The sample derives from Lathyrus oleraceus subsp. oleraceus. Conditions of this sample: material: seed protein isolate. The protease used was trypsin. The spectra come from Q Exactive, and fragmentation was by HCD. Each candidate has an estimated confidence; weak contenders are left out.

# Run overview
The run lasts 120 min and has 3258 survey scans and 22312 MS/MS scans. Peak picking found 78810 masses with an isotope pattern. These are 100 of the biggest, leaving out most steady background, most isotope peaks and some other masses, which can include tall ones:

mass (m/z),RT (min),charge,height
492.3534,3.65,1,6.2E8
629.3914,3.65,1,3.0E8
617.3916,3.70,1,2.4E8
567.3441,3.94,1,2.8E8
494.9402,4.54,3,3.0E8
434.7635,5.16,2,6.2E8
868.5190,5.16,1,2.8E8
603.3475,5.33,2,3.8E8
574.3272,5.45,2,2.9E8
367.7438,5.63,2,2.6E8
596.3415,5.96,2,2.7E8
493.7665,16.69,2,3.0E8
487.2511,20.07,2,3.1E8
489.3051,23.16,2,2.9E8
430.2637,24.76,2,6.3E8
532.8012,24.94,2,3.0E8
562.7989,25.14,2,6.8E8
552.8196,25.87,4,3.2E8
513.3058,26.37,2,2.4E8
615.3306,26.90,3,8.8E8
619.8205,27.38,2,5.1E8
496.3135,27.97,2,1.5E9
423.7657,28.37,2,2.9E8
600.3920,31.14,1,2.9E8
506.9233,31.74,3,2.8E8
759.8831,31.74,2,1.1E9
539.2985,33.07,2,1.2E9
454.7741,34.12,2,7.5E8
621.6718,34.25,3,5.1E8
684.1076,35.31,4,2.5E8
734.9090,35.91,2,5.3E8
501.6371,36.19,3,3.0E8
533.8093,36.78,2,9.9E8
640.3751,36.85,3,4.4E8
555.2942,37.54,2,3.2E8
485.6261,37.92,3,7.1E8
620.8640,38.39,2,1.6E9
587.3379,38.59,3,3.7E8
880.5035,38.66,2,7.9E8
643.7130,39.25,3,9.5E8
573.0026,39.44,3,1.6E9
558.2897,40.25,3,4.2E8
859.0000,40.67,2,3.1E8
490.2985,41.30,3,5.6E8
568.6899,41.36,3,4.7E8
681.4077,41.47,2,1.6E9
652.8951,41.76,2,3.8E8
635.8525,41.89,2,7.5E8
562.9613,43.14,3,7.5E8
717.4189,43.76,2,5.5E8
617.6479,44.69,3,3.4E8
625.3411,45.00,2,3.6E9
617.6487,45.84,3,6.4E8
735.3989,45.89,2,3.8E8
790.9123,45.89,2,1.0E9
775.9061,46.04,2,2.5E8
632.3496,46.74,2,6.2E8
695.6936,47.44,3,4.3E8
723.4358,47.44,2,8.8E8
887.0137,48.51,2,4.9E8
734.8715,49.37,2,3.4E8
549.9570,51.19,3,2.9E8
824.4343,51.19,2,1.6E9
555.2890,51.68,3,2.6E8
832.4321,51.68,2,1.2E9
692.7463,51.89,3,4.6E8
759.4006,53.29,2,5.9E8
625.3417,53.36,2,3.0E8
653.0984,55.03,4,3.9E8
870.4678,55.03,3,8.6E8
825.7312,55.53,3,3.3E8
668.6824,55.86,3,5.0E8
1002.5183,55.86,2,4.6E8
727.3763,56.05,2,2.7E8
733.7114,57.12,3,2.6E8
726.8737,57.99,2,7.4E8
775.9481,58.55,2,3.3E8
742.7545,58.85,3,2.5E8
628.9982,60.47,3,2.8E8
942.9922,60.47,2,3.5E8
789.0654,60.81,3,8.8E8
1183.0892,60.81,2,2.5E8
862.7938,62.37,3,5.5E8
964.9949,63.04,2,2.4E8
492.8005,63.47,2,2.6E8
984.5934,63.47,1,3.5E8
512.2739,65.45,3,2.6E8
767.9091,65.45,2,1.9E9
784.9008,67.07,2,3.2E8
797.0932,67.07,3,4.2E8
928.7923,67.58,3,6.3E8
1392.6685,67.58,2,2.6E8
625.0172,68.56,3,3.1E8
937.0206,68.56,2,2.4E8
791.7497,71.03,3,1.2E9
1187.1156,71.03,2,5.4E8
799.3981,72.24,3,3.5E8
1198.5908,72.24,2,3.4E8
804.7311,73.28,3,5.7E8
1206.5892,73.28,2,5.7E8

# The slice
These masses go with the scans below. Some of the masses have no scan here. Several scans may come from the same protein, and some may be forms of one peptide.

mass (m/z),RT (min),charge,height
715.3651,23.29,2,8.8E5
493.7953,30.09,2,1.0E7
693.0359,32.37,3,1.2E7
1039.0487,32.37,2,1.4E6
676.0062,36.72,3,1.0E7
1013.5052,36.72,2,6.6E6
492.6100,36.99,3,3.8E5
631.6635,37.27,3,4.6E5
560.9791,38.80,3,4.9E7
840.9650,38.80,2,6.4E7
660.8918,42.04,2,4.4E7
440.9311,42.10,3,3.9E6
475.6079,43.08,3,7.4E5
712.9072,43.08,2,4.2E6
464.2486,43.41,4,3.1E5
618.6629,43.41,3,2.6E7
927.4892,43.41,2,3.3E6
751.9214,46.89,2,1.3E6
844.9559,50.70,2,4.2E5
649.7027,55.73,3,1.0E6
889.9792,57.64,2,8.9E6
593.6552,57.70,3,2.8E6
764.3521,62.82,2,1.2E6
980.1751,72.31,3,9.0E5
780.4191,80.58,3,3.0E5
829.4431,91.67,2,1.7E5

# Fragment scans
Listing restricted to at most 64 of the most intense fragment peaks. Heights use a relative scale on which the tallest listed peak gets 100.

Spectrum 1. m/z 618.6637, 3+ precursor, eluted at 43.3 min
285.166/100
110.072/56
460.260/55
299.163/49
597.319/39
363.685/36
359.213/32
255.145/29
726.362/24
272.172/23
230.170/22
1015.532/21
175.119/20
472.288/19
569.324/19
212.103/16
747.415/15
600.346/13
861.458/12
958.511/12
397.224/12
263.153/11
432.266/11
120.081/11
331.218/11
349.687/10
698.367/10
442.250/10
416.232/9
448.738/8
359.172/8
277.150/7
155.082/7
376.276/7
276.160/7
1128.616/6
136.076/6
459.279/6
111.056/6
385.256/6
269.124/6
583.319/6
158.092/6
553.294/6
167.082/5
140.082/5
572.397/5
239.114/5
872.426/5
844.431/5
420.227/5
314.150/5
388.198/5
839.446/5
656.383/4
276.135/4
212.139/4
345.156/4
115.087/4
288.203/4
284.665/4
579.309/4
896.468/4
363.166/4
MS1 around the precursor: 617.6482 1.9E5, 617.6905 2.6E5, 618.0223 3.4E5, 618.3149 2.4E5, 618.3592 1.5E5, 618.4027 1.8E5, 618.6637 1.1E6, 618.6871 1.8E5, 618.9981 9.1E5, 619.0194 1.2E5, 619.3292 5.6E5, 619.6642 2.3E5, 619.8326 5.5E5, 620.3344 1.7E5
Best match: (+229.16)-ETHELGPNFQSLPR
Probability correct: 99%
Source protein: Seed biotin-containing protein SBP65 (SBP65, Q41060)
Explained peaks: 110.07 = immonium H | 120.08 = immonium F | 155.08 = internal-GP | 158.09 = y1-17 | 175.12 = y1 | 212.10 = internal-PN | 230.17 = cleaved tag | 239.11 = internal-TH | 255.15 = y2-17 | 269.12 = internal-GPN | 272.17 = y2 | 276.14 = internal-FQ | 299.16 = b3^2 | 331.22 = a1 | 345.16 = internal-FQS-18 | 359.17 = internal-PNF | 359.21 = b1 | 363.17 = internal-FQS | 363.69 = b4^2 | 385.26 = y3 | 420.23 = b5^2 | 432.27 = a2 | 442.25 = b2-18 | 448.74 = b6^2 | 460.26 = b2 | 472.29 = y4 | 569.32 = a3 | 579.31 = b3-18 | 583.32 = y5-17 | 597.32 = b3 | 600.35 = y5 | 698.37 = a4 | 726.36 = b4 | 747.42 = y6 | 839.45 = b5 | 844.43 = y7-17 | 861.46 = y7 | 896.47 = b6 | 958.51 = y8 | 1015.53 = y9 | 1128.62 = y10

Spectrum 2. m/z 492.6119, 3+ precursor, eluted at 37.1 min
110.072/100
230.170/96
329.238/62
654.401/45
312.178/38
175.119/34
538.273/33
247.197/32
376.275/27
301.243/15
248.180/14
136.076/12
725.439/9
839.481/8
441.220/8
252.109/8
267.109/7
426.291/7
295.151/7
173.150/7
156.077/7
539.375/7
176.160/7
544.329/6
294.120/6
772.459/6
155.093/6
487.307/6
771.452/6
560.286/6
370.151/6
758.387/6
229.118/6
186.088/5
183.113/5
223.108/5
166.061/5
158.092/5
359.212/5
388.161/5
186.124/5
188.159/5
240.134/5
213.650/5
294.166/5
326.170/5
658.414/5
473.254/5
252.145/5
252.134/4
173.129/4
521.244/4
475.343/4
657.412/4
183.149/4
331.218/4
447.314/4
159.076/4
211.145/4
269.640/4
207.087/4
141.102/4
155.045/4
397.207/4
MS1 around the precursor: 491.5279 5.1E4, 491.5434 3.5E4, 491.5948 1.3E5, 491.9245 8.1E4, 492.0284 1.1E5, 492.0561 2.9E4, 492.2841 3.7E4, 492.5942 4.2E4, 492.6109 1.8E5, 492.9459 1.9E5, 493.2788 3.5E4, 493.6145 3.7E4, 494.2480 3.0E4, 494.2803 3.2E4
Best match: (+229.16)-VPLN(+0.98)ANVPEHR
Probability correct: 99%
Source protein: a variant or close relative of Seed biotin-containing protein SBP65 (SBP65, Q41060)
Explained peaks: 110.07 = immonium H | 158.09 = y1-17 | 175.12 = y1 | 183.15 = internal-PL-28 | 186.09 = internal-AN | 211.15 = internal-PL | 229.12 = internal-LN(+0.98) | 230.17 = cleaved tag | 267.11 = internal-EH | 269.64 = y4^2 | 294.17 = y2-18 | 295.15 = y2-17 | 301.24 = a1 | 312.18 = y2 | 326.17 = internal-PLN(+0.98) | 329.24 = b1 | 397.21 = internal-PLN(+0.98)A | 426.29 = b2 | 441.22 = y3 | 521.24 = y4-17 | 538.27 = y4 | 539.38 = b3 | 654.40 = b4 | 725.44 = b5 | 839.48 = b6

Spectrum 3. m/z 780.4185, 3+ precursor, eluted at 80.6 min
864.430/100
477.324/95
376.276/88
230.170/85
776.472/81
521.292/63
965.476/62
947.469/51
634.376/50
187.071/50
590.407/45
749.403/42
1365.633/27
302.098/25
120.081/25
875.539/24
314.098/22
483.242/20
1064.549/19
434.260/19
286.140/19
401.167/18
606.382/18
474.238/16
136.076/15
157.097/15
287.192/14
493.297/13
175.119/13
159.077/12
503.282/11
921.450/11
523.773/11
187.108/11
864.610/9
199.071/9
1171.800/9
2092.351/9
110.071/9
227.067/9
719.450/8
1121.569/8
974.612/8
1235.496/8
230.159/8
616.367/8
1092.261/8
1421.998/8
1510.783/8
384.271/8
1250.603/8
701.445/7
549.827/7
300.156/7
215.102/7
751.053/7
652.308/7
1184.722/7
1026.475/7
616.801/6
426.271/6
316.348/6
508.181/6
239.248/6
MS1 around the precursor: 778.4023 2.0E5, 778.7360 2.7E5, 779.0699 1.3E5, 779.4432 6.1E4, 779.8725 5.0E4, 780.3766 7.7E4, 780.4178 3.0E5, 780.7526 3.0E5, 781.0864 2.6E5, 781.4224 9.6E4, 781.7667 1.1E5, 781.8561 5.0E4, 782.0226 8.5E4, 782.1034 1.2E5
Best match: (+229.16)-GFSIDDTVGEDVVGELTK(+229.16)
Probability correct: 99%
Source protein: Phosphotransferase (KIW84_070475, A0A9D4VGX1)
Explained peaks: 120.08 = immonium F | 157.10 = internal-VG | 159.08 = internal-GE-28 | 187.07 = internal-GE | 187.11 = internal-DV-28 | 215.10 = internal-DV | 230.16 = y2-18^2 | 230.17 = cleaved tag | 286.14 = internal-VGE | 287.19 = b1 | 300.16 = internal-GEL | 302.10 = internal-GED | 376.28 = y1 | 401.17 = internal-VGED | 434.26 = b2 | 477.32 = y2 | 493.30 = a3 | 503.28 = b3-18 | 521.29 = b3 | 590.41 = y3 | 606.38 = a4 | 616.37 = b4-18 | 634.38 = b4 | 701.45 = y4-18 | 719.45 = y4 | 749.40 = b5 | 776.47 = y5 | 864.43 = b6 | 875.54 = y6 | 947.47 = b7-18 | 965.48 = b7 | 974.61 = y7 | 1064.55 = b8 | 1121.57 = b9 | 1250.60 = b10 | 1365.63 = b11

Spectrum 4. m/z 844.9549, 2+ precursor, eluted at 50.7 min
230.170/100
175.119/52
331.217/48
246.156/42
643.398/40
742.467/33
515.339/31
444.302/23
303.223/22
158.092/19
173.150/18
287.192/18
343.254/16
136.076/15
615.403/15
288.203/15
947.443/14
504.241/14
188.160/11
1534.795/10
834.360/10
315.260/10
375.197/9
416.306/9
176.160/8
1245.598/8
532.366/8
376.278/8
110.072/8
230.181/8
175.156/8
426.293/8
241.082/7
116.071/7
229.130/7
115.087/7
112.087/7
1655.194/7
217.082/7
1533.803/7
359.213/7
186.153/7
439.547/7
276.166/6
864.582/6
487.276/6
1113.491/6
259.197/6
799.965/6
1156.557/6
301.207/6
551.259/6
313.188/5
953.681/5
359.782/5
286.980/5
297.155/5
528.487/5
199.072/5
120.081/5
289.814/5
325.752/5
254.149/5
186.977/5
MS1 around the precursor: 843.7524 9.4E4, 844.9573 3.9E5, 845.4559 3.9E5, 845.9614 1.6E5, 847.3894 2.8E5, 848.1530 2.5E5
Best match: (+229.16)-TLAQVIGGSEEEAR
Probability correct: 99%
Source protein: MORF/ORRM1/DAG-like MORF domain-containing protein (KIW84_056708, A0A9D4X185)
Explained peaks: 112.09 = immonium R-17 | 158.09 = y1-17 | 175.12 = y1 | 199.07 = internal-SE-18 | 217.08 = internal-SE | 229.13 = y2-17 | 230.17 = cleaved tag | 246.16 = y2 | 303.22 = a1 | 313.19 = internal-LAQ | 331.22 = b1 | 375.20 = y3 | 416.31 = a2 | 426.29 = b2-18 | 444.30 = b2 | 504.24 = y4 | 515.34 = b3 | 615.40 = a4 | 643.40 = b4 | 742.47 = b5 | 834.36 = y8 | 947.44 = y9 | 1156.56 = y11-18 | 1245.60 = y12

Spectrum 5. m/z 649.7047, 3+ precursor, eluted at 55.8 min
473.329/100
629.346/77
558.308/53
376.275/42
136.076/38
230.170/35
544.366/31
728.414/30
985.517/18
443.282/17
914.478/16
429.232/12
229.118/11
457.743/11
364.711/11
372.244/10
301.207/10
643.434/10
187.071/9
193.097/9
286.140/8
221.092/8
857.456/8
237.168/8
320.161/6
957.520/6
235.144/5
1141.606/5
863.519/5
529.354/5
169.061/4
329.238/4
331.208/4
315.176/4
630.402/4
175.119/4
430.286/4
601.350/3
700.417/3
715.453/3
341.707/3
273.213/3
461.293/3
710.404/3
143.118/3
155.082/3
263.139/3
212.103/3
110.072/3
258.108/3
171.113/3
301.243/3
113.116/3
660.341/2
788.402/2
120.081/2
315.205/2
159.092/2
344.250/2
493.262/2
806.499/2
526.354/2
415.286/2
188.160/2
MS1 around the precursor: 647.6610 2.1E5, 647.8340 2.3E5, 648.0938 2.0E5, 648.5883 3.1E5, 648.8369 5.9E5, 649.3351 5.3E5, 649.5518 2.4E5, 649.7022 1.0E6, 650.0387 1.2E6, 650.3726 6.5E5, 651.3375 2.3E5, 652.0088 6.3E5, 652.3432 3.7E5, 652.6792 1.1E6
Best match: (+229.16)-AAAN(+0.98)AVEGAVGYVAPK(+229.16)
Probability correct: 99%
Source protein: Seed biotin-containing protein SBP65 (SBP65, Q41060)
Explained peaks: 136.08 = immonium Y | 143.12 = internal-AV-28 | 171.11 = internal-AV | 187.07 = internal-AN(+0.98) | 193.10 = internal-GY-28 | 221.09 = internal-GY | 229.12 = internal-VE | 230.17 = cleaved tag | 235.14 = internal-YV-28 | 237.17 = y2^2 | 258.11 = internal-AAN(+0.98) | 263.14 = internal-YV | 273.21 = a1 | 286.14 = internal-N(+0.98)AV | 301.21 = b1 | 320.16 = internal-VGY | 344.25 = a2 | 372.24 = b2 | 376.28 = y1 | 415.29 = a3 | 443.28 = b3 | 473.33 = y2 | 526.35 = y3-18 | 544.37 = y3 | 558.31 = b4 | 601.35 = a5 | 629.35 = b5 | 643.43 = y4 | 700.42 = a6 | 710.40 = b6-18 | 728.41 = b6 | 806.50 = y5 | 857.46 = b7 | 863.52 = y6 | 914.48 = b8 | 957.52 = a9 | 985.52 = b9 | 1141.61 = b11

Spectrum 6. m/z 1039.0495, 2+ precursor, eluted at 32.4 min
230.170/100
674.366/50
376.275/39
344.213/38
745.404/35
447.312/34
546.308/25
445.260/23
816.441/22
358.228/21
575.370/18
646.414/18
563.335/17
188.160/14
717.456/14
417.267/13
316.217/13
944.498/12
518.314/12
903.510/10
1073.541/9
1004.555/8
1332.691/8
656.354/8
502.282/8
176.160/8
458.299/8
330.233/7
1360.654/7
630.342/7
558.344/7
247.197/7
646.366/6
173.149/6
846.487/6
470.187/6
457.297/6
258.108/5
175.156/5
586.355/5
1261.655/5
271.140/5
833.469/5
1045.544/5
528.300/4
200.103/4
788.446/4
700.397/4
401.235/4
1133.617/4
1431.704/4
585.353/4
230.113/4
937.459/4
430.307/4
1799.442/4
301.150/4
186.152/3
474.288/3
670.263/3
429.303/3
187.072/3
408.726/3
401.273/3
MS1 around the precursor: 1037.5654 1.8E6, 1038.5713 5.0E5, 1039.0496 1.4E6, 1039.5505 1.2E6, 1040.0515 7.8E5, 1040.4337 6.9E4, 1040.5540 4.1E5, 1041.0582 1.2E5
Best match: (+229.16)-NTTQAAQETGEAAQAK(+229.16)
Probability correct: 99%
Source protein: a variant or close relative of Seed biotin-containing protein SBP65 (SBP65, Q41060)
Explained peaks: 187.07 = internal-GE | 200.10 = internal-QA | 230.11 = internal-TQ | 230.17 = cleaved tag | 258.11 = internal-QE | 271.14 = internal-QAA | 301.15 = internal-TQA | 316.22 = a1 | 344.21 = b1 | 376.28 = y1 | 417.27 = a2 | 429.30 = y2-18 | 445.26 = b2 | 447.31 = y2 | 518.31 = a3 | 528.30 = b3-18 | 546.31 = b3 | 558.34 = y3-17 | 575.37 = y3 | 646.41 = y4 | 656.35 = b4-18 | 674.37 = b4 | 745.40 = b5 | 788.45 = a6 | 816.44 = b6 | 846.49 = y6 | 903.51 = y7 | 944.50 = b7 | 1004.56 = y8 | 1045.54 = a8 | 1073.54 = b8 | 1261.66 = y10 | 1332.69 = y11 | 1360.65 = b11

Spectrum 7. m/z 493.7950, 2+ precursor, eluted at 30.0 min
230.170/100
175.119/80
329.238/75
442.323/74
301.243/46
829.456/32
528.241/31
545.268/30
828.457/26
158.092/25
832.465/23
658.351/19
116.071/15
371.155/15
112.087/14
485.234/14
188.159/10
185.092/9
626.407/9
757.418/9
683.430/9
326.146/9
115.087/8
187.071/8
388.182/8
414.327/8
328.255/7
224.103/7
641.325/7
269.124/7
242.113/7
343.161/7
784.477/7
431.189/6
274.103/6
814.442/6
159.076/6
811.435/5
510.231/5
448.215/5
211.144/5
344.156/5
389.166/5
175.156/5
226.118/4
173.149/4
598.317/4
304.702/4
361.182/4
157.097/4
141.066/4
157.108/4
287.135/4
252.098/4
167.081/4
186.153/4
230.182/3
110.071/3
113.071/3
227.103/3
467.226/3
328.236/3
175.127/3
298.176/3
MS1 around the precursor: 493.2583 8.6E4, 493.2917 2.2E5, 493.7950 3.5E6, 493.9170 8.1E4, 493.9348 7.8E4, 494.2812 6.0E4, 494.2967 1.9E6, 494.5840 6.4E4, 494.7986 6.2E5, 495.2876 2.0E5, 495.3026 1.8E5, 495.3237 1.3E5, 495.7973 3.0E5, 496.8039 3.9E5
Best match: (+229.16)-VLPSGER
Probability correct: 99%
Source protein: Seed biotin-containing protein SBP65 (SBP65, Q41060)
Explained peaks: 112.09 = immonium R-17 | 157.10 = internal-PS-28 | 157.11 = y1-18 | 158.09 = y1-17 | 159.08 = internal-GE-28 | 167.08 = internal-PS-18 | 175.12 = y1 | 185.09 = internal-PS | 187.07 = internal-GE | 211.14 = internal-LP | 224.10 = internal-PSG-18 | 230.17 = cleaved tag | 242.11 = internal-PSG | 274.10 = internal-SGE | 287.14 = y2-17 | 298.18 = internal-LPS | 301.24 = a1 | 329.24 = b1 | 344.16 = y3-17 | 361.18 = y3 | 371.16 = internal-PSGE | 414.33 = a2 | 431.19 = y4-17 | 442.32 = b2 | 448.22 = y4 | 528.24 = y5-17 | 545.27 = y5 | 626.41 = b4 | 641.33 = y6-17 | 658.35 = y6 | 683.43 = b5

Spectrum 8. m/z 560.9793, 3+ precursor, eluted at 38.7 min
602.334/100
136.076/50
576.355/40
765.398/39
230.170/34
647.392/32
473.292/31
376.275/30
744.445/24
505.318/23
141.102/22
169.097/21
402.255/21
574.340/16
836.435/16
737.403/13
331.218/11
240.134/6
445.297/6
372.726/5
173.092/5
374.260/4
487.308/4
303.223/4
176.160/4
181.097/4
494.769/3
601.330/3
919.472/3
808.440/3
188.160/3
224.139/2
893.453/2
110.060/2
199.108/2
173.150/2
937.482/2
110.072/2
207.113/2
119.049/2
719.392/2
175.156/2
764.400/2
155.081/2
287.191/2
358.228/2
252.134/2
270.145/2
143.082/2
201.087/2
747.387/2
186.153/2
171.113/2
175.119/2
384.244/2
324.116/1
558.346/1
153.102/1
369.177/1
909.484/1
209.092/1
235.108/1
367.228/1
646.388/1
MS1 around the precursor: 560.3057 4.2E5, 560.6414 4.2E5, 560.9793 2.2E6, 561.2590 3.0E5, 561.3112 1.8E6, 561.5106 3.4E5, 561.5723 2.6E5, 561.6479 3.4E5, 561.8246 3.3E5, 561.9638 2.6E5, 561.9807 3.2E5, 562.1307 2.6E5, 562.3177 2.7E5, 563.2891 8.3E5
Best match: (+229.16)-TAAEYATPAAEK(+229.16)
Probability correct: 99%
Source protein: Seed biotin-containing protein SBP65 (SBP65, Q41060)
Explained peaks: 136.08 = immonium Y | 141.10 = internal-PA-28 | 143.08 = internal-AA | 155.08 = internal-AT-18 | 169.10 = internal-PA | 171.11 = internal-TP-28 | 173.09 = internal-AT | 181.10 = internal-TP-18 | 199.11 = internal-TP | 201.09 = internal-AE | 207.11 = internal-YA-28 | 230.17 = cleaved tag | 235.11 = internal-YA | 240.13 = internal-PAA | 252.13 = internal-ATP-18 | 270.15 = internal-ATP | 303.22 = a1 | 331.22 = b1 | 369.18 = internal-PAAE | 372.73 = y5^2 | 374.26 = a2 | 376.28 = y1 | 384.24 = b2-18 | 402.26 = b2 | 445.30 = a3 | 473.29 = b3 | 487.31 = y2-18 | 505.32 = y2 | 558.35 = y3-18 | 574.34 = a4 | 576.36 = y3 | 602.33 = b4 | 647.39 = y4 | 737.40 = a5 | 744.45 = y5 | 747.39 = b5-18 | 765.40 = b5 | 808.44 = a6 | 836.44 = b6 | 909.48 = a7 | 919.47 = b7-18 | 937.48 = b7

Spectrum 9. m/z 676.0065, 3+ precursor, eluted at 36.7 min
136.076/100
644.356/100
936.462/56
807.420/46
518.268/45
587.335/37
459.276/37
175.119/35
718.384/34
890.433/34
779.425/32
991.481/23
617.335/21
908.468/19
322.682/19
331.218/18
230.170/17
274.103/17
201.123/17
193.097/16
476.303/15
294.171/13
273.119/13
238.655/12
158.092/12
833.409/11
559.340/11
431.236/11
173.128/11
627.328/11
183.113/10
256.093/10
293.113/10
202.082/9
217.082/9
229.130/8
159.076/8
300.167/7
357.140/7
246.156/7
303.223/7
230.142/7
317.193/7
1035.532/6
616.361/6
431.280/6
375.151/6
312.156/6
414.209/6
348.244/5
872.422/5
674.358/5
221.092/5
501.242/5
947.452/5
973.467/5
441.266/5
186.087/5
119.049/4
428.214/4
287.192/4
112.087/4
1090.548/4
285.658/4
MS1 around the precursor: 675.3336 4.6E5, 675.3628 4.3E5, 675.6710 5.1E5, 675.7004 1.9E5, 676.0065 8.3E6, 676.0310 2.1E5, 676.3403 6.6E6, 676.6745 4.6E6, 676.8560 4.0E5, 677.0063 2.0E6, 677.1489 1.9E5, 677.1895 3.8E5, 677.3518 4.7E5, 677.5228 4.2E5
Best match: (+229.16)-TQQGYEVTGDTVSNAAR
Probability correct: 99%
Source protein: a variant or close relative of Seed biotin-containing protein SBP65 (SBP65, Q41060)
Explained peaks: 112.09 = immonium R-17 | 136.08 = immonium Y | 158.09 = y1-17 | 159.08 = internal-TG | 173.13 = internal-VT-28 | 175.12 = y1 | 183.11 = internal-VT-18 | 186.09 = internal-QG | 193.10 = internal-GY-28 | 201.12 = internal-VT | 202.08 = internal-SN | 217.08 = internal-DT | 221.09 = internal-GY | 229.13 = y2-17 | 230.17 = cleaved tag | 246.16 = y2 | 256.09 = internal-TGD-18 | 273.12 = internal-SNA | 274.10 = internal-TGD | 293.11 = internal-YE | 300.17 = y3-17 | 303.22 = a1 | 317.19 = y3 | 331.22 = b1 | 375.15 = internal-TGDT | 414.21 = y4-17 | 431.24 = y4 | 431.28 = a2 | 441.27 = b2-18 | 459.28 = b2 | 501.24 = y5-17 | 518.27 = y5 | 559.34 = a3 | 587.34 = b3 | 616.36 = a4 | 617.34 = y6 | 627.33 = b4-17 | 644.36 = b4 | 718.38 = y7 | 779.43 = a5 | 807.42 = b5 | 833.41 = y8 | 872.42 = y9-18 | 890.43 = y9 | 908.47 = a6 | 936.46 = b6 | 973.47 = y10-18 | 991.48 = y10 | 1035.53 = b7 | 1090.55 = y11

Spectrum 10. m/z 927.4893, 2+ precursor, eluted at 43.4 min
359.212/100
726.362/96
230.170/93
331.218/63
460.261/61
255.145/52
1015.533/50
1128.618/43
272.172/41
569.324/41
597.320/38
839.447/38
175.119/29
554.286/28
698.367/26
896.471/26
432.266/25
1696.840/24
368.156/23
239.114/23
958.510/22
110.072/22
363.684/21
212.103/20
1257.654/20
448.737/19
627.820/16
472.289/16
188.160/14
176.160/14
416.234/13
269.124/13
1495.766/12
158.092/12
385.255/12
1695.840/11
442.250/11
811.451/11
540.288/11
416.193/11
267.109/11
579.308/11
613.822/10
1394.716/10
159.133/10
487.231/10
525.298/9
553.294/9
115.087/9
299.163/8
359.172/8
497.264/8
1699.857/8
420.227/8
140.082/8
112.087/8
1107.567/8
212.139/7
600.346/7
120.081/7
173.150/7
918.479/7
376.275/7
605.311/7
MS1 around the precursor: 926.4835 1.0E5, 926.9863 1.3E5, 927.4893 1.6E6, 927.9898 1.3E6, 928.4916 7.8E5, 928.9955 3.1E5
The same neutral mass as scan 1, at another charge and at about the same time. Recurring here: scan 1's y1, y2, y3, y4, y5, y8, y9 and y10.
Best match: (+229.16)-ETHELGPNFQSLPR
Probability correct: 99%
Source protein: Seed biotin-containing protein SBP65 (SBP65, Q41060)
Explained peaks: 110.07 = immonium H | 112.09 = immonium R-17 | 120.08 = immonium F | 158.09 = y1-17 | 175.12 = y1 | 212.10 = internal-PN | 230.17 = cleaved tag | 239.11 = internal-TH | 255.15 = y2-17 | 267.11 = internal-HE | 269.12 = internal-GPN | 272.17 = y2 | 331.22 = a1 | 359.17 = internal-PNF | 359.21 = b1 | 368.16 = internal-THE | 385.26 = y3 | 416.19 = internal-GPNF | 432.27 = a2 | 442.25 = b2-18 | 460.26 = b2 | 472.29 = y4 | 487.23 = internal-PNFQ | 497.26 = b7^2 | 554.29 = b8^2 | 569.32 = a3 | 579.31 = b3-18 | 597.32 = b3 | 600.35 = y5 | 627.82 = b9^2 | 698.37 = a4 | 726.36 = b4 | 811.45 = a5 | 839.45 = b5 | 896.47 = b6 | 918.48 = precursor-18^2 | 958.51 = y8 | 1015.53 = y9 | 1107.57 = b8 | 1128.62 = y10 | 1257.65 = y11 | 1394.72 = y12 | 1495.77 = y13

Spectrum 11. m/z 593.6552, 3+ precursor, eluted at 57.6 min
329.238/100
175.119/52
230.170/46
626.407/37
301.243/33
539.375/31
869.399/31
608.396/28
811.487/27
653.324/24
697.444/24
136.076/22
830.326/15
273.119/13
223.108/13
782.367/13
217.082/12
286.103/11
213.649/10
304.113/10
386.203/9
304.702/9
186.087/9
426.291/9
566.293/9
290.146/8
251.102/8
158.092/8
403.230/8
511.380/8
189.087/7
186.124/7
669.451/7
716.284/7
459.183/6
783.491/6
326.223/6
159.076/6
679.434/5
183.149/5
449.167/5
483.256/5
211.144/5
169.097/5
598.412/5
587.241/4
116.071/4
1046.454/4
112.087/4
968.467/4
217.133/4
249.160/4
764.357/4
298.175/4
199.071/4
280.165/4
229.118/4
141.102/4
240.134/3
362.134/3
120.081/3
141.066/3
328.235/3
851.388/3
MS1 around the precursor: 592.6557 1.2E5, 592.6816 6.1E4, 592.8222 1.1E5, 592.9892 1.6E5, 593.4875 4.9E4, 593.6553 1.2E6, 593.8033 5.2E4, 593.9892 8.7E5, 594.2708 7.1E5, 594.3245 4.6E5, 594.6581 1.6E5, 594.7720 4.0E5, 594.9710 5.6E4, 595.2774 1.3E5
Best match: (+229.16)-VPLSANVSESYLDR
Probability correct: 99%
Source protein: a variant or close relative of Seed biotin-containing protein SBP65 (SBP65, Q41060)
Explained peaks: 112.09 = immonium R-17 | 136.08 = immonium Y | 141.07 = internal-SA-18 | 158.09 = y1-17 | 159.08 = internal-SA | 175.12 = y1 | 183.15 = internal-PL-28 | 186.09 = internal-AN | 189.09 = internal-SE-28 | 199.07 = internal-SE-18 | 211.14 = internal-PL | 217.08 = internal-SE | 223.11 = internal-SY-28 | 229.12 = internal-LD | 230.17 = cleaved tag | 251.10 = internal-SY | 273.12 = y2-17 | 280.17 = internal-PLS-18 | 286.10 = internal-SES-18 | 290.15 = y2 | 298.18 = internal-PLS | 301.24 = a1 | 304.11 = internal-SES | 329.24 = b1 | 386.20 = y3-17 | 403.23 = y3 | 426.29 = b2 | 483.26 = internal-PLSAN | 511.38 = a3 | 539.38 = b3 | 566.29 = y4 | 598.41 = a4 | 608.40 = b4-18 | 626.41 = b4 | 653.32 = y5 | 669.45 = a5 | 679.43 = b5-18 | 697.44 = b5 | 764.36 = y6-18 | 782.37 = y6 | 783.49 = a6 | 811.49 = b6 | 851.39 = y7-18 | 869.40 = y7 | 968.47 = y8

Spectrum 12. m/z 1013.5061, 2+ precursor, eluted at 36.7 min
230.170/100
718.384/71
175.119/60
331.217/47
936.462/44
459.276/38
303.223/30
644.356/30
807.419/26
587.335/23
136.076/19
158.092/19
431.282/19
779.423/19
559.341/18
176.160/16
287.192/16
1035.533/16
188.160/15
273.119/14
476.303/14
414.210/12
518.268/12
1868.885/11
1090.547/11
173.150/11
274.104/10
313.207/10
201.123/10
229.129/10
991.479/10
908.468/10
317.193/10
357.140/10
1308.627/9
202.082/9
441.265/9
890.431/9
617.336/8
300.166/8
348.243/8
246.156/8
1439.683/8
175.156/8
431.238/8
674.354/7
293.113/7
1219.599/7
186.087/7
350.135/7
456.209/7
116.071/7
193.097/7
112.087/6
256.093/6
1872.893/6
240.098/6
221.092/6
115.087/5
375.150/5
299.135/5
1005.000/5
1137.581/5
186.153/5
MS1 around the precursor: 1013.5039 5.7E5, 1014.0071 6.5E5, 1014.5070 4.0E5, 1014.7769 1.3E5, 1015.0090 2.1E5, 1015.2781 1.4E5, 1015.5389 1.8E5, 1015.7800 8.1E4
The same neutral mass as scan 9, in a different charge state and at about the same time. Recurring here: scan 9's y3, y4, y5, y6, y7, y9, y10 and y11.
Best match: (+229.16)-TQQGYEVTGDTVSNAAR
Probability correct: 99%
Source protein: a variant or close relative of Seed biotin-containing protein SBP65 (SBP65, Q41060)
Explained peaks: 112.09 = immonium R-17 | 136.08 = immonium Y | 158.09 = y1-17 | 175.12 = y1 | 186.09 = internal-QG | 193.10 = internal-GY-28 | 201.12 = internal-VT | 202.08 = internal-SN | 221.09 = internal-GY | 229.13 = y2-17 | 230.17 = cleaved tag | 246.16 = y2 | 256.09 = internal-TGD-18 | 273.12 = internal-SNA | 274.10 = internal-TGD | 293.11 = internal-YE | 300.17 = y3-17 | 303.22 = a1 | 317.19 = y3 | 331.22 = b1 | 350.14 = internal-GYE | 375.15 = internal-TGDT | 414.21 = y4-17 | 431.24 = y4 | 431.28 = a2 | 441.27 = b2-18 | 459.28 = b2 | 518.27 = y5 | 559.34 = a3 | 587.34 = b3 | 617.34 = y6 | 644.36 = b4 | 718.38 = y7 | 779.42 = a5 | 807.42 = b5 | 890.43 = y9 | 908.47 = a6 | 936.46 = b6 | 991.48 = y10 | 1005.00 = precursor-17^2 | 1035.53 = b7 | 1090.55 = y11 | 1219.60 = y12 | 1308.63 = b10 | 1439.68 = y14

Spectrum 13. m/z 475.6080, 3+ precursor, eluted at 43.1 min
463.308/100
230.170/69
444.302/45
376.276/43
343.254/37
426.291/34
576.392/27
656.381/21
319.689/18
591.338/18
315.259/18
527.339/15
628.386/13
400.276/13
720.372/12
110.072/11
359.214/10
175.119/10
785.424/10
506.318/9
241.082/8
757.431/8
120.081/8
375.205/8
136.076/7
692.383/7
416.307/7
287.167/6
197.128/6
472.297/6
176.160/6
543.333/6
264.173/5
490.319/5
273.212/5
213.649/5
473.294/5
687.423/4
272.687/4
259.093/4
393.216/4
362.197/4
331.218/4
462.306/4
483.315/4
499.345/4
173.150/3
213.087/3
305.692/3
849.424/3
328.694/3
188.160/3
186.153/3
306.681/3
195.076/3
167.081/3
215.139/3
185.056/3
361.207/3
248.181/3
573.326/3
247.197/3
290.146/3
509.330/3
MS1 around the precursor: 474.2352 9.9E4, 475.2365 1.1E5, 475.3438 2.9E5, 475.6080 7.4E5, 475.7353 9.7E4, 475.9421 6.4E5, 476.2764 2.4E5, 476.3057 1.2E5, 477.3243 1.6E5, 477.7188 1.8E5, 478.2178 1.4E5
Best match: (+229.16)-LTM(+15.99)EEISK(+229.16)
Probability correct: 99%
Source protein: Seed biotin-containing protein SBP65 (SBP65, Q41060)
Explained peaks: 230.17 = cleaved tag | 241.08 = internal-EE-18 | 259.09 = internal-EE | 315.26 = a1 | 343.25 = b1 | 376.28 = y1 | 416.31 = a2 | 426.29 = b2-18 | 444.30 = b2 | 463.31 = y2 | 527.34 = b3-64 | 573.33 = b3-18 | 576.39 = y3 | 591.34 = b3 | 656.38 = b4-64 | 687.42 = y4-18 | 785.42 = b5-64 | 849.42 = b5

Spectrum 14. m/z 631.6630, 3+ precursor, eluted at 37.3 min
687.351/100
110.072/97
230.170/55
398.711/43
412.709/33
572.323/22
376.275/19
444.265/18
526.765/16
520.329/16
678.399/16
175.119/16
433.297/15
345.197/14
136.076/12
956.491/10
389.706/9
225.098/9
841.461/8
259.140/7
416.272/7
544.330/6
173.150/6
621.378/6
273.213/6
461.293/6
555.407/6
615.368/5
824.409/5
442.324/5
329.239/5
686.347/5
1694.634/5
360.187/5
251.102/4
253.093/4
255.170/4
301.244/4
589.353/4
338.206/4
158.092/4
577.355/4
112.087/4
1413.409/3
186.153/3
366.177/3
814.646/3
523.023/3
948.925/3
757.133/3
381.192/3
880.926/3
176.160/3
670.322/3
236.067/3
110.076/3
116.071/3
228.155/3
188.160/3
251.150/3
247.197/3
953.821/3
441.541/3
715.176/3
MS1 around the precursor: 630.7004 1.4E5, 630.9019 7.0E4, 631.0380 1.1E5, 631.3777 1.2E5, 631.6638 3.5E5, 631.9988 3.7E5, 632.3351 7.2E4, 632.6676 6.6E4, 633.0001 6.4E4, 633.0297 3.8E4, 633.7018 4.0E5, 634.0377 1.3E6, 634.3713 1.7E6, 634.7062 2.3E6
Best match: (+229.16)-DVQDHIDYGTSGK(+229.16)
Probability correct: 99%
Source protein: alanine--glyoxylate transaminase (KIW84_071404, A0A9D4VJC9)
Explained peaks: 110.07 = immonium H | 136.08 = immonium Y | 225.10 = internal-DH-28 | 230.17 = cleaved tag | 251.15 = internal-HI | 253.09 = internal-DH | 345.20 = b1 | 366.18 = internal-DHI | 376.28 = y1 | 412.71 = b5^2 | 416.27 = a2 | 433.30 = y2 | 444.27 = b2 | 520.33 = y3 | 526.77 = b7^2 | 544.33 = a3 | 572.32 = b3 | 621.38 = y4 | 670.32 = b4-17 | 678.40 = y5 | 687.35 = b4 | 824.41 = b5 | 841.46 = y6 | 956.49 = y7

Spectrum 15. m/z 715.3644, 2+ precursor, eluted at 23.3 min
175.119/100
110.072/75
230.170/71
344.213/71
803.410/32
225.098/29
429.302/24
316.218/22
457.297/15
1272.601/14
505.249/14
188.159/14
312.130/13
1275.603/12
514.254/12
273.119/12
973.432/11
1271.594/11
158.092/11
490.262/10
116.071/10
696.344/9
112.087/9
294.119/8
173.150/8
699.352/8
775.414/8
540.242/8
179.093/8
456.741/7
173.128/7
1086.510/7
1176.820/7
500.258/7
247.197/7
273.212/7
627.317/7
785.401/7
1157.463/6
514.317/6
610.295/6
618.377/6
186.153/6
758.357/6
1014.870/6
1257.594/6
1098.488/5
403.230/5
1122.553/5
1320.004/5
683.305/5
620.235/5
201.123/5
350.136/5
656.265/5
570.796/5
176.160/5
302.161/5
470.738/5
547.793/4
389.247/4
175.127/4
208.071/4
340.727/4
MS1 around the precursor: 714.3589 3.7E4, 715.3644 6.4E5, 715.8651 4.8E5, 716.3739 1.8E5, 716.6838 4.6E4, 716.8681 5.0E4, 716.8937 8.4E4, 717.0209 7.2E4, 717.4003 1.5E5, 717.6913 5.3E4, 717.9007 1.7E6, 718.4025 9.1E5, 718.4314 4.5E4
Best match: (+229.16)-NIGSDSHSLDR
Probability correct: 99%
Source protein: Seed biotin-containing protein SBP65 (SBP65, Q41060)
Explained peaks: 110.07 = immonium H | 112.09 = immonium R-17 | 158.09 = y1-17 | 173.13 = internal-SL-28 | 175.12 = y1 | 201.12 = internal-SL | 225.10 = internal-SH | 230.17 = cleaved tag | 273.12 = y2-17 | 294.12 = internal-SHS-18 | 312.13 = internal-SHS | 316.22 = a1 | 344.21 = b1 | 403.23 = y3 | 429.30 = a2 | 457.30 = b2 | 470.74 = b7^2 | 490.26 = y4 | 505.25 = b8-18^2 | 514.25 = b8^2 | 514.32 = b3 | 570.80 = b9^2 | 610.30 = y5-17 | 627.32 = y5 | 696.34 = y6-18 | 699.35 = b5-17 | 775.41 = a6 | 785.40 = b6-18 | 803.41 = b6 | 973.43 = y9 | 1086.51 = y10

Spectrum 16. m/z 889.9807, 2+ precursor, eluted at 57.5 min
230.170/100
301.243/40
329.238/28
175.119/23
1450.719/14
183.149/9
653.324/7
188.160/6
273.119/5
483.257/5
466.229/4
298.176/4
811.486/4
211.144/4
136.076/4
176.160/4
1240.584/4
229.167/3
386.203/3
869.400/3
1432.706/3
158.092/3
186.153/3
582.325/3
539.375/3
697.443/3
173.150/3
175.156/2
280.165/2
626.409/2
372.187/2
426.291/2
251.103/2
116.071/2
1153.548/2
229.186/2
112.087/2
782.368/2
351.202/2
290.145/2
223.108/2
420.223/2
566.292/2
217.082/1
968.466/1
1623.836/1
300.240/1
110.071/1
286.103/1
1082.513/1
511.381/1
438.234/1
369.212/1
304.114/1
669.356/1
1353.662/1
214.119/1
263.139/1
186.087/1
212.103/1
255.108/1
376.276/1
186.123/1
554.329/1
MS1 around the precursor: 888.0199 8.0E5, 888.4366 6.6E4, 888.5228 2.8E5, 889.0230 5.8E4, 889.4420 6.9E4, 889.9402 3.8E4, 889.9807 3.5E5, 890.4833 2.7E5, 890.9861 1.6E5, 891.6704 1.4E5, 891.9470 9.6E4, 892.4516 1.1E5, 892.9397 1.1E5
Same neutral mass as scan 11, in a different charge state and at about the same time. Recurring here: scan 11's b6, y1, y2, y4, y5, y6, y7 and y8.
Best match: (+229.16)-VPLSANVSESYLDR
Probability correct: 99%
Source protein: a variant or close relative of Seed biotin-containing protein SBP65 (SBP65, Q41060)
Explained peaks: 112.09 = immonium R-17 | 136.08 = immonium Y | 158.09 = y1-17 | 175.12 = y1 | 183.15 = internal-PL-28 | 186.09 = internal-AN | 186.12 = internal-NV-28 | 211.14 = internal-PL | 214.12 = internal-NV | 217.08 = internal-SE | 223.11 = internal-SY-28 | 230.17 = cleaved tag | 251.10 = internal-SY | 273.12 = y2-17 | 280.17 = internal-PLS-18 | 286.10 = internal-SES-18 | 290.15 = y2 | 298.18 = internal-PLS | 301.24 = a1 | 304.11 = internal-SES | 329.24 = b1 | 369.21 = internal-PLSA | 372.19 = internal-SANV | 386.20 = y3-17 | 426.29 = b2 | 483.26 = internal-PLSAN | 511.38 = a3 | 539.38 = b3 | 566.29 = y4 | 582.33 = internal-PLSANV | 626.41 = b4 | 653.32 = y5 | 697.44 = b5 | 782.37 = y6 | 811.49 = b6 | 869.40 = y7 | 968.47 = y8 | 1082.51 = y9 | 1153.55 = y10 | 1240.58 = y11 | 1353.66 = y12 | 1432.71 = y13-18 | 1450.72 = y13

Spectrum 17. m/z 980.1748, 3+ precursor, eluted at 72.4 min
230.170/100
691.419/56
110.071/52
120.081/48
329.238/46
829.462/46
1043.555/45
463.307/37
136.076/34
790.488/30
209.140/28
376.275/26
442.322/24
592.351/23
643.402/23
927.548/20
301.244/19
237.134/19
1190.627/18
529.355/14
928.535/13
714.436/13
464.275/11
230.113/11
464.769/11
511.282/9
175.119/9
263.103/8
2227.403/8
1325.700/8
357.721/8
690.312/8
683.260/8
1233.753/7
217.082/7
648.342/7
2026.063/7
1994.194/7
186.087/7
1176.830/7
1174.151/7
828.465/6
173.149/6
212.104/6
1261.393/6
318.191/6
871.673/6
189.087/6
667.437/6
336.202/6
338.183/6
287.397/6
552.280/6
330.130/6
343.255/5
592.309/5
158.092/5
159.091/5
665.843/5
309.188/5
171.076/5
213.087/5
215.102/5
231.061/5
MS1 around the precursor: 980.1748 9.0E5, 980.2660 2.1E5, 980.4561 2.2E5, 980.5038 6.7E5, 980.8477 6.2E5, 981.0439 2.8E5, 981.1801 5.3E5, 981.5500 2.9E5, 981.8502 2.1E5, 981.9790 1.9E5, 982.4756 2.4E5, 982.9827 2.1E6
Best match: (+229.16)-VISNADVDFYIDDDTVHVVESK(+229.16)
Probability correct: 99%
Source protein: Eukaryotic translation initiation factor 3 subunit L (KIW84_050768, A0A9D5ACW5)
Explained peaks: 110.07 = immonium H | 120.08 = immonium F | 136.08 = immonium Y | 158.09 = internal-NA-28 | 186.09 = internal-NA | 189.09 = internal-DT-28 | 209.14 = internal-VH-28 | 215.10 = internal-DV | 217.08 = internal-DT | 230.17 = cleaved tag | 231.06 = internal-DD | 237.13 = internal-VH | 263.10 = internal-DF | 301.24 = a1 | 329.24 = b1 | 330.13 = internal-DVD | 336.20 = internal-VHV | 338.18 = internal-TVH | 376.28 = y1 | 442.32 = b2 | 463.31 = y2 | 464.28 = y6^2 | 529.36 = b3 | 592.35 = y3 | 643.40 = b4 | 691.42 = y4 | 714.44 = b5 | 790.49 = y5 | 829.46 = b6 | 927.55 = y6 | 928.54 = b7 | 1043.56 = b8 | 1190.63 = b9

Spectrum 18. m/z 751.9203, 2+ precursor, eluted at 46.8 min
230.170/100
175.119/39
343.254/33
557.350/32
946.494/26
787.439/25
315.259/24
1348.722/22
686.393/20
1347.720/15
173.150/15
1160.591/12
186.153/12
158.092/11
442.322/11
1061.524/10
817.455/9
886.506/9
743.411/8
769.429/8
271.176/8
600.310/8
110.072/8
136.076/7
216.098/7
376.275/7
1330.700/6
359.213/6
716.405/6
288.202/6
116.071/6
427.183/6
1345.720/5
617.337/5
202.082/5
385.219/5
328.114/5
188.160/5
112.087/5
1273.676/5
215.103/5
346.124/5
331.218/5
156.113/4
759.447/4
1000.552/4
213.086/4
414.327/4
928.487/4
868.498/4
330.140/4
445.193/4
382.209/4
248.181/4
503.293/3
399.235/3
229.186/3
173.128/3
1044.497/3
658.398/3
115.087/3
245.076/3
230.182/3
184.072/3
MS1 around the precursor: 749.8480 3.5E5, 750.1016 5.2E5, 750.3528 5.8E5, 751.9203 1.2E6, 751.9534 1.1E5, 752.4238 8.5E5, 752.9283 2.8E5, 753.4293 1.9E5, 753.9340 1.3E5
Best match: (+229.16)-LVDETVNSQLR
Probability correct: 99%
Source protein: Eukaryotic translation initiation factor 3 subunit L (KIW84_050768, A0A9D5ACW5)
Explained peaks: 112.09 = immonium R-17 | 158.09 = y1-17 | 175.12 = y1 | 184.07 = internal-NS-18 | 202.08 = internal-NS | 215.10 = internal-VD | 216.10 = internal-SQ | 230.17 = cleaved tag | 245.08 = internal-DE | 271.18 = y2-17 | 288.20 = y2 | 315.26 = a1 | 328.11 = internal-DET-18 | 330.14 = internal-NSQ | 343.25 = b1 | 346.12 = internal-DET | 399.24 = y3-17 | 414.33 = a2 | 442.32 = b2 | 445.19 = internal-VDET | 503.29 = y4 | 557.35 = b3 | 600.31 = y5-17 | 617.34 = y5 | 658.40 = a4 | 686.39 = b4 | 716.41 = y6 | 743.41 = precursor-17^2 | 759.45 = a5 | 769.43 = b5-18 | 787.44 = b5 | 817.46 = y7 | 868.50 = b6-18 | 886.51 = b6 | 928.49 = y8-18 | 946.49 = y8 | 1000.55 = b7 | 1044.50 = y9-17 | 1061.52 = y9 | 1160.59 = y10

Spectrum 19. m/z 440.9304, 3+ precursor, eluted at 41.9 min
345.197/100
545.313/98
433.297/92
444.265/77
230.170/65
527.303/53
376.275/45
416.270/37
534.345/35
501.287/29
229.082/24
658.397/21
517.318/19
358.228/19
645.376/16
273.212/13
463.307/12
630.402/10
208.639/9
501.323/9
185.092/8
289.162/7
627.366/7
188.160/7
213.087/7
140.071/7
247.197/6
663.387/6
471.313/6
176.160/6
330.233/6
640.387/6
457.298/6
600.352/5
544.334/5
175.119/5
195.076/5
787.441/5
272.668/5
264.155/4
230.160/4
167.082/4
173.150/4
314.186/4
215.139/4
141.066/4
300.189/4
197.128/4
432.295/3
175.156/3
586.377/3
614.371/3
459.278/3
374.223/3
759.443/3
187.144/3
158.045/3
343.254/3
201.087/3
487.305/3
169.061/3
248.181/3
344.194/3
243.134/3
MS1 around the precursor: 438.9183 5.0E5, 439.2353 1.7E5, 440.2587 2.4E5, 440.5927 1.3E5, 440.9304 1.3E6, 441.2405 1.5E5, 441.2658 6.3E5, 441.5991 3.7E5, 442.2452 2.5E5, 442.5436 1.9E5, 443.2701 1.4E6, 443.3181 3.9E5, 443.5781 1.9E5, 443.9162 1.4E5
Best match: (+229.16)-DVTLETGK(+229.16)
Probability correct: 99%
Source protein: Seed biotin-containing protein SBP65 (SBP65, Q41060)
Explained peaks: 187.14 = internal-TL-28 | 197.13 = internal-TL-18 | 208.64 = y2-17^2 | 215.14 = internal-TL | 230.17 = cleaved tag | 243.13 = internal-LE | 345.20 = b1 | 376.28 = y1 | 416.27 = a2 | 433.30 = y2 | 444.27 = b2 | 517.32 = a3 | 527.30 = b3-18 | 534.35 = y3 | 545.31 = b3 | 630.40 = a4 | 640.39 = b4-18 | 645.38 = y4-18 | 658.40 = b4 | 663.39 = y4 | 759.44 = y5-17 | 787.44 = b5

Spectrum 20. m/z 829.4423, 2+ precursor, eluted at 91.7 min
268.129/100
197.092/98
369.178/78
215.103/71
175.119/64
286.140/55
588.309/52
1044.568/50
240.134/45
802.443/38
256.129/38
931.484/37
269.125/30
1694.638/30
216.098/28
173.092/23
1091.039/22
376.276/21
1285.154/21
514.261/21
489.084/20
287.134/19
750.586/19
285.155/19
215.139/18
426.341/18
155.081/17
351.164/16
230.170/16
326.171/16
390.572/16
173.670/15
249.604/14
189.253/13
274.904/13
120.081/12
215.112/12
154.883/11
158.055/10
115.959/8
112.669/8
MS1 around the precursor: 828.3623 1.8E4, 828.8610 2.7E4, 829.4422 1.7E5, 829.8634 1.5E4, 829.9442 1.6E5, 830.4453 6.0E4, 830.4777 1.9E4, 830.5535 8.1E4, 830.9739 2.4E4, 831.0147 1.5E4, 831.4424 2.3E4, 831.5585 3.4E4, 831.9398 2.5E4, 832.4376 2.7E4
Best match: (+42.01)-ATATNLLETLGNLER
Probability correct: 98%
Source protein: a variant or close relative of Acetylornithine deacetylase (KIW84_025080, A0A9D4YHB1)
Explained peaks: 155.08 = internal-TA-18 | 173.09 = internal-TA | 175.12 = y1 | 197.09 = b2-18 | 215.10 = b2 | 215.14 = internal-TL | 216.10 = internal-TN | 268.13 = b3-18 | 285.16 = internal-LGN | 286.14 = b3 | 287.13 = y2-17 | 369.18 = b4-18 | 514.26 = y4-17 | 588.31 = y5 | 802.44 = y7 | 931.48 = y8 | 1044.57 = y9

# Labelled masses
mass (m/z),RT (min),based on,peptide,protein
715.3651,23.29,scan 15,(+229.16)-NIGSDSHSLDR,SBP65
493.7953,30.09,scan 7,(+229.16)-VLPSGER,SBP65
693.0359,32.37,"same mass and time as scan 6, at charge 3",(+229.16)-NTTQAAQETGEAAQAK(+229.16),a variant or close relative of SBP65
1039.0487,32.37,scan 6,(+229.16)-NTTQAAQETGEAAQAK(+229.16),a variant or close relative of SBP65
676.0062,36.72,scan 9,(+229.16)-TQQGYEVTGDTVSNAAR,a variant or close relative of SBP65
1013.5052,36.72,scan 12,(+229.16)-TQQGYEVTGDTVSNAAR,a variant or close relative of SBP65
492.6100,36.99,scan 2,(+229.16)-VPLN(+0.98)ANVPEHR,a variant or close relative of SBP65
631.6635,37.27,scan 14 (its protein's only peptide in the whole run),(+229.16)-DVQDHIDYGTSGK(+229.16),alanine--glyoxylate transaminase (A0A9D4VJC9) (rests on one peptide)
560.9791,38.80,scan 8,(+229.16)-TAAEYATPAAEK(+229.16),SBP65
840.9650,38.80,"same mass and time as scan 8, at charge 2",(+229.16)-TAAEYATPAAEK(+229.16),SBP65
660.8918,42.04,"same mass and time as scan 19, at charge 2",(+229.16)-DVTLETGK(+229.16),SBP65
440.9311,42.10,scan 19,(+229.16)-DVTLETGK(+229.16),SBP65
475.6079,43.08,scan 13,(+229.16)-LTM(+15.99)EEISK(+229.16),SBP65
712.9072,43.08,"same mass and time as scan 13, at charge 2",(+229.16)-LTM(+15.99)EEISK(+229.16),SBP65
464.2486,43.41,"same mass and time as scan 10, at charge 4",(+229.16)-ETHELGPNFQSLPR,SBP65
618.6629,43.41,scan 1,(+229.16)-ETHELGPNFQSLPR,SBP65
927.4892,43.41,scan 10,(+229.16)-ETHELGPNFQSLPR,SBP65
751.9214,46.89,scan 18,(+229.16)-LVDETVNSQLR,Eukaryotic translation initiation factor 3 subunit L (A0A9D5ACW5)
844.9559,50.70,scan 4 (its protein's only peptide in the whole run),(+229.16)-TLAQVIGGSEEEAR,MORF/ORRM1/DAG-like MORF domain-containing protein (A0A9D4X185) (rests on one peptide)
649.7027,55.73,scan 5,(+229.16)-AAAN(+0.98)AVEGAVGYVAPK(+229.16),SBP65
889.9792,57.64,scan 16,(+229.16)-VPLSANVSESYLDR,a variant or close relative of SBP65
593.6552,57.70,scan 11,(+229.16)-VPLSANVSESYLDR,a variant or close relative of SBP65
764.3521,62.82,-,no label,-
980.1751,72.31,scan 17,(+229.16)-VISNADVDFYIDDDTVHVVESK(+229.16),Eukaryotic translation initiation factor 3 subunit L (A0A9D5ACW5)
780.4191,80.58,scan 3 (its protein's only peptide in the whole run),(+229.16)-GFSIDDTVGEDVVGELTK(+229.16),Phosphotransferase (A0A9D4VGX1) (rests on one peptide)
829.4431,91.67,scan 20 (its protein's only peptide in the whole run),(+42.01)-ATATNLLETLGNLER,a variant or close relative of Acetylornithine deacetylase (A0A9D4YHB1) (rests on one peptide)

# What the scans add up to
- Scans 1, 2, 5, 6, 7, 8, 9, 10, 11, 12, 13, 15, 16 and 19: 11 peptides of Seed biotin-containing protein SBP65 (SBP65, Q41060) or of its close relatives.
- Scans 17 and 18: 2 peptides of Eukaryotic translation initiation factor 3 subunit L (KIW84_050768, A0A9D5ACW5). These scans cover residues 331-341 and 459-480 of its 509 residues.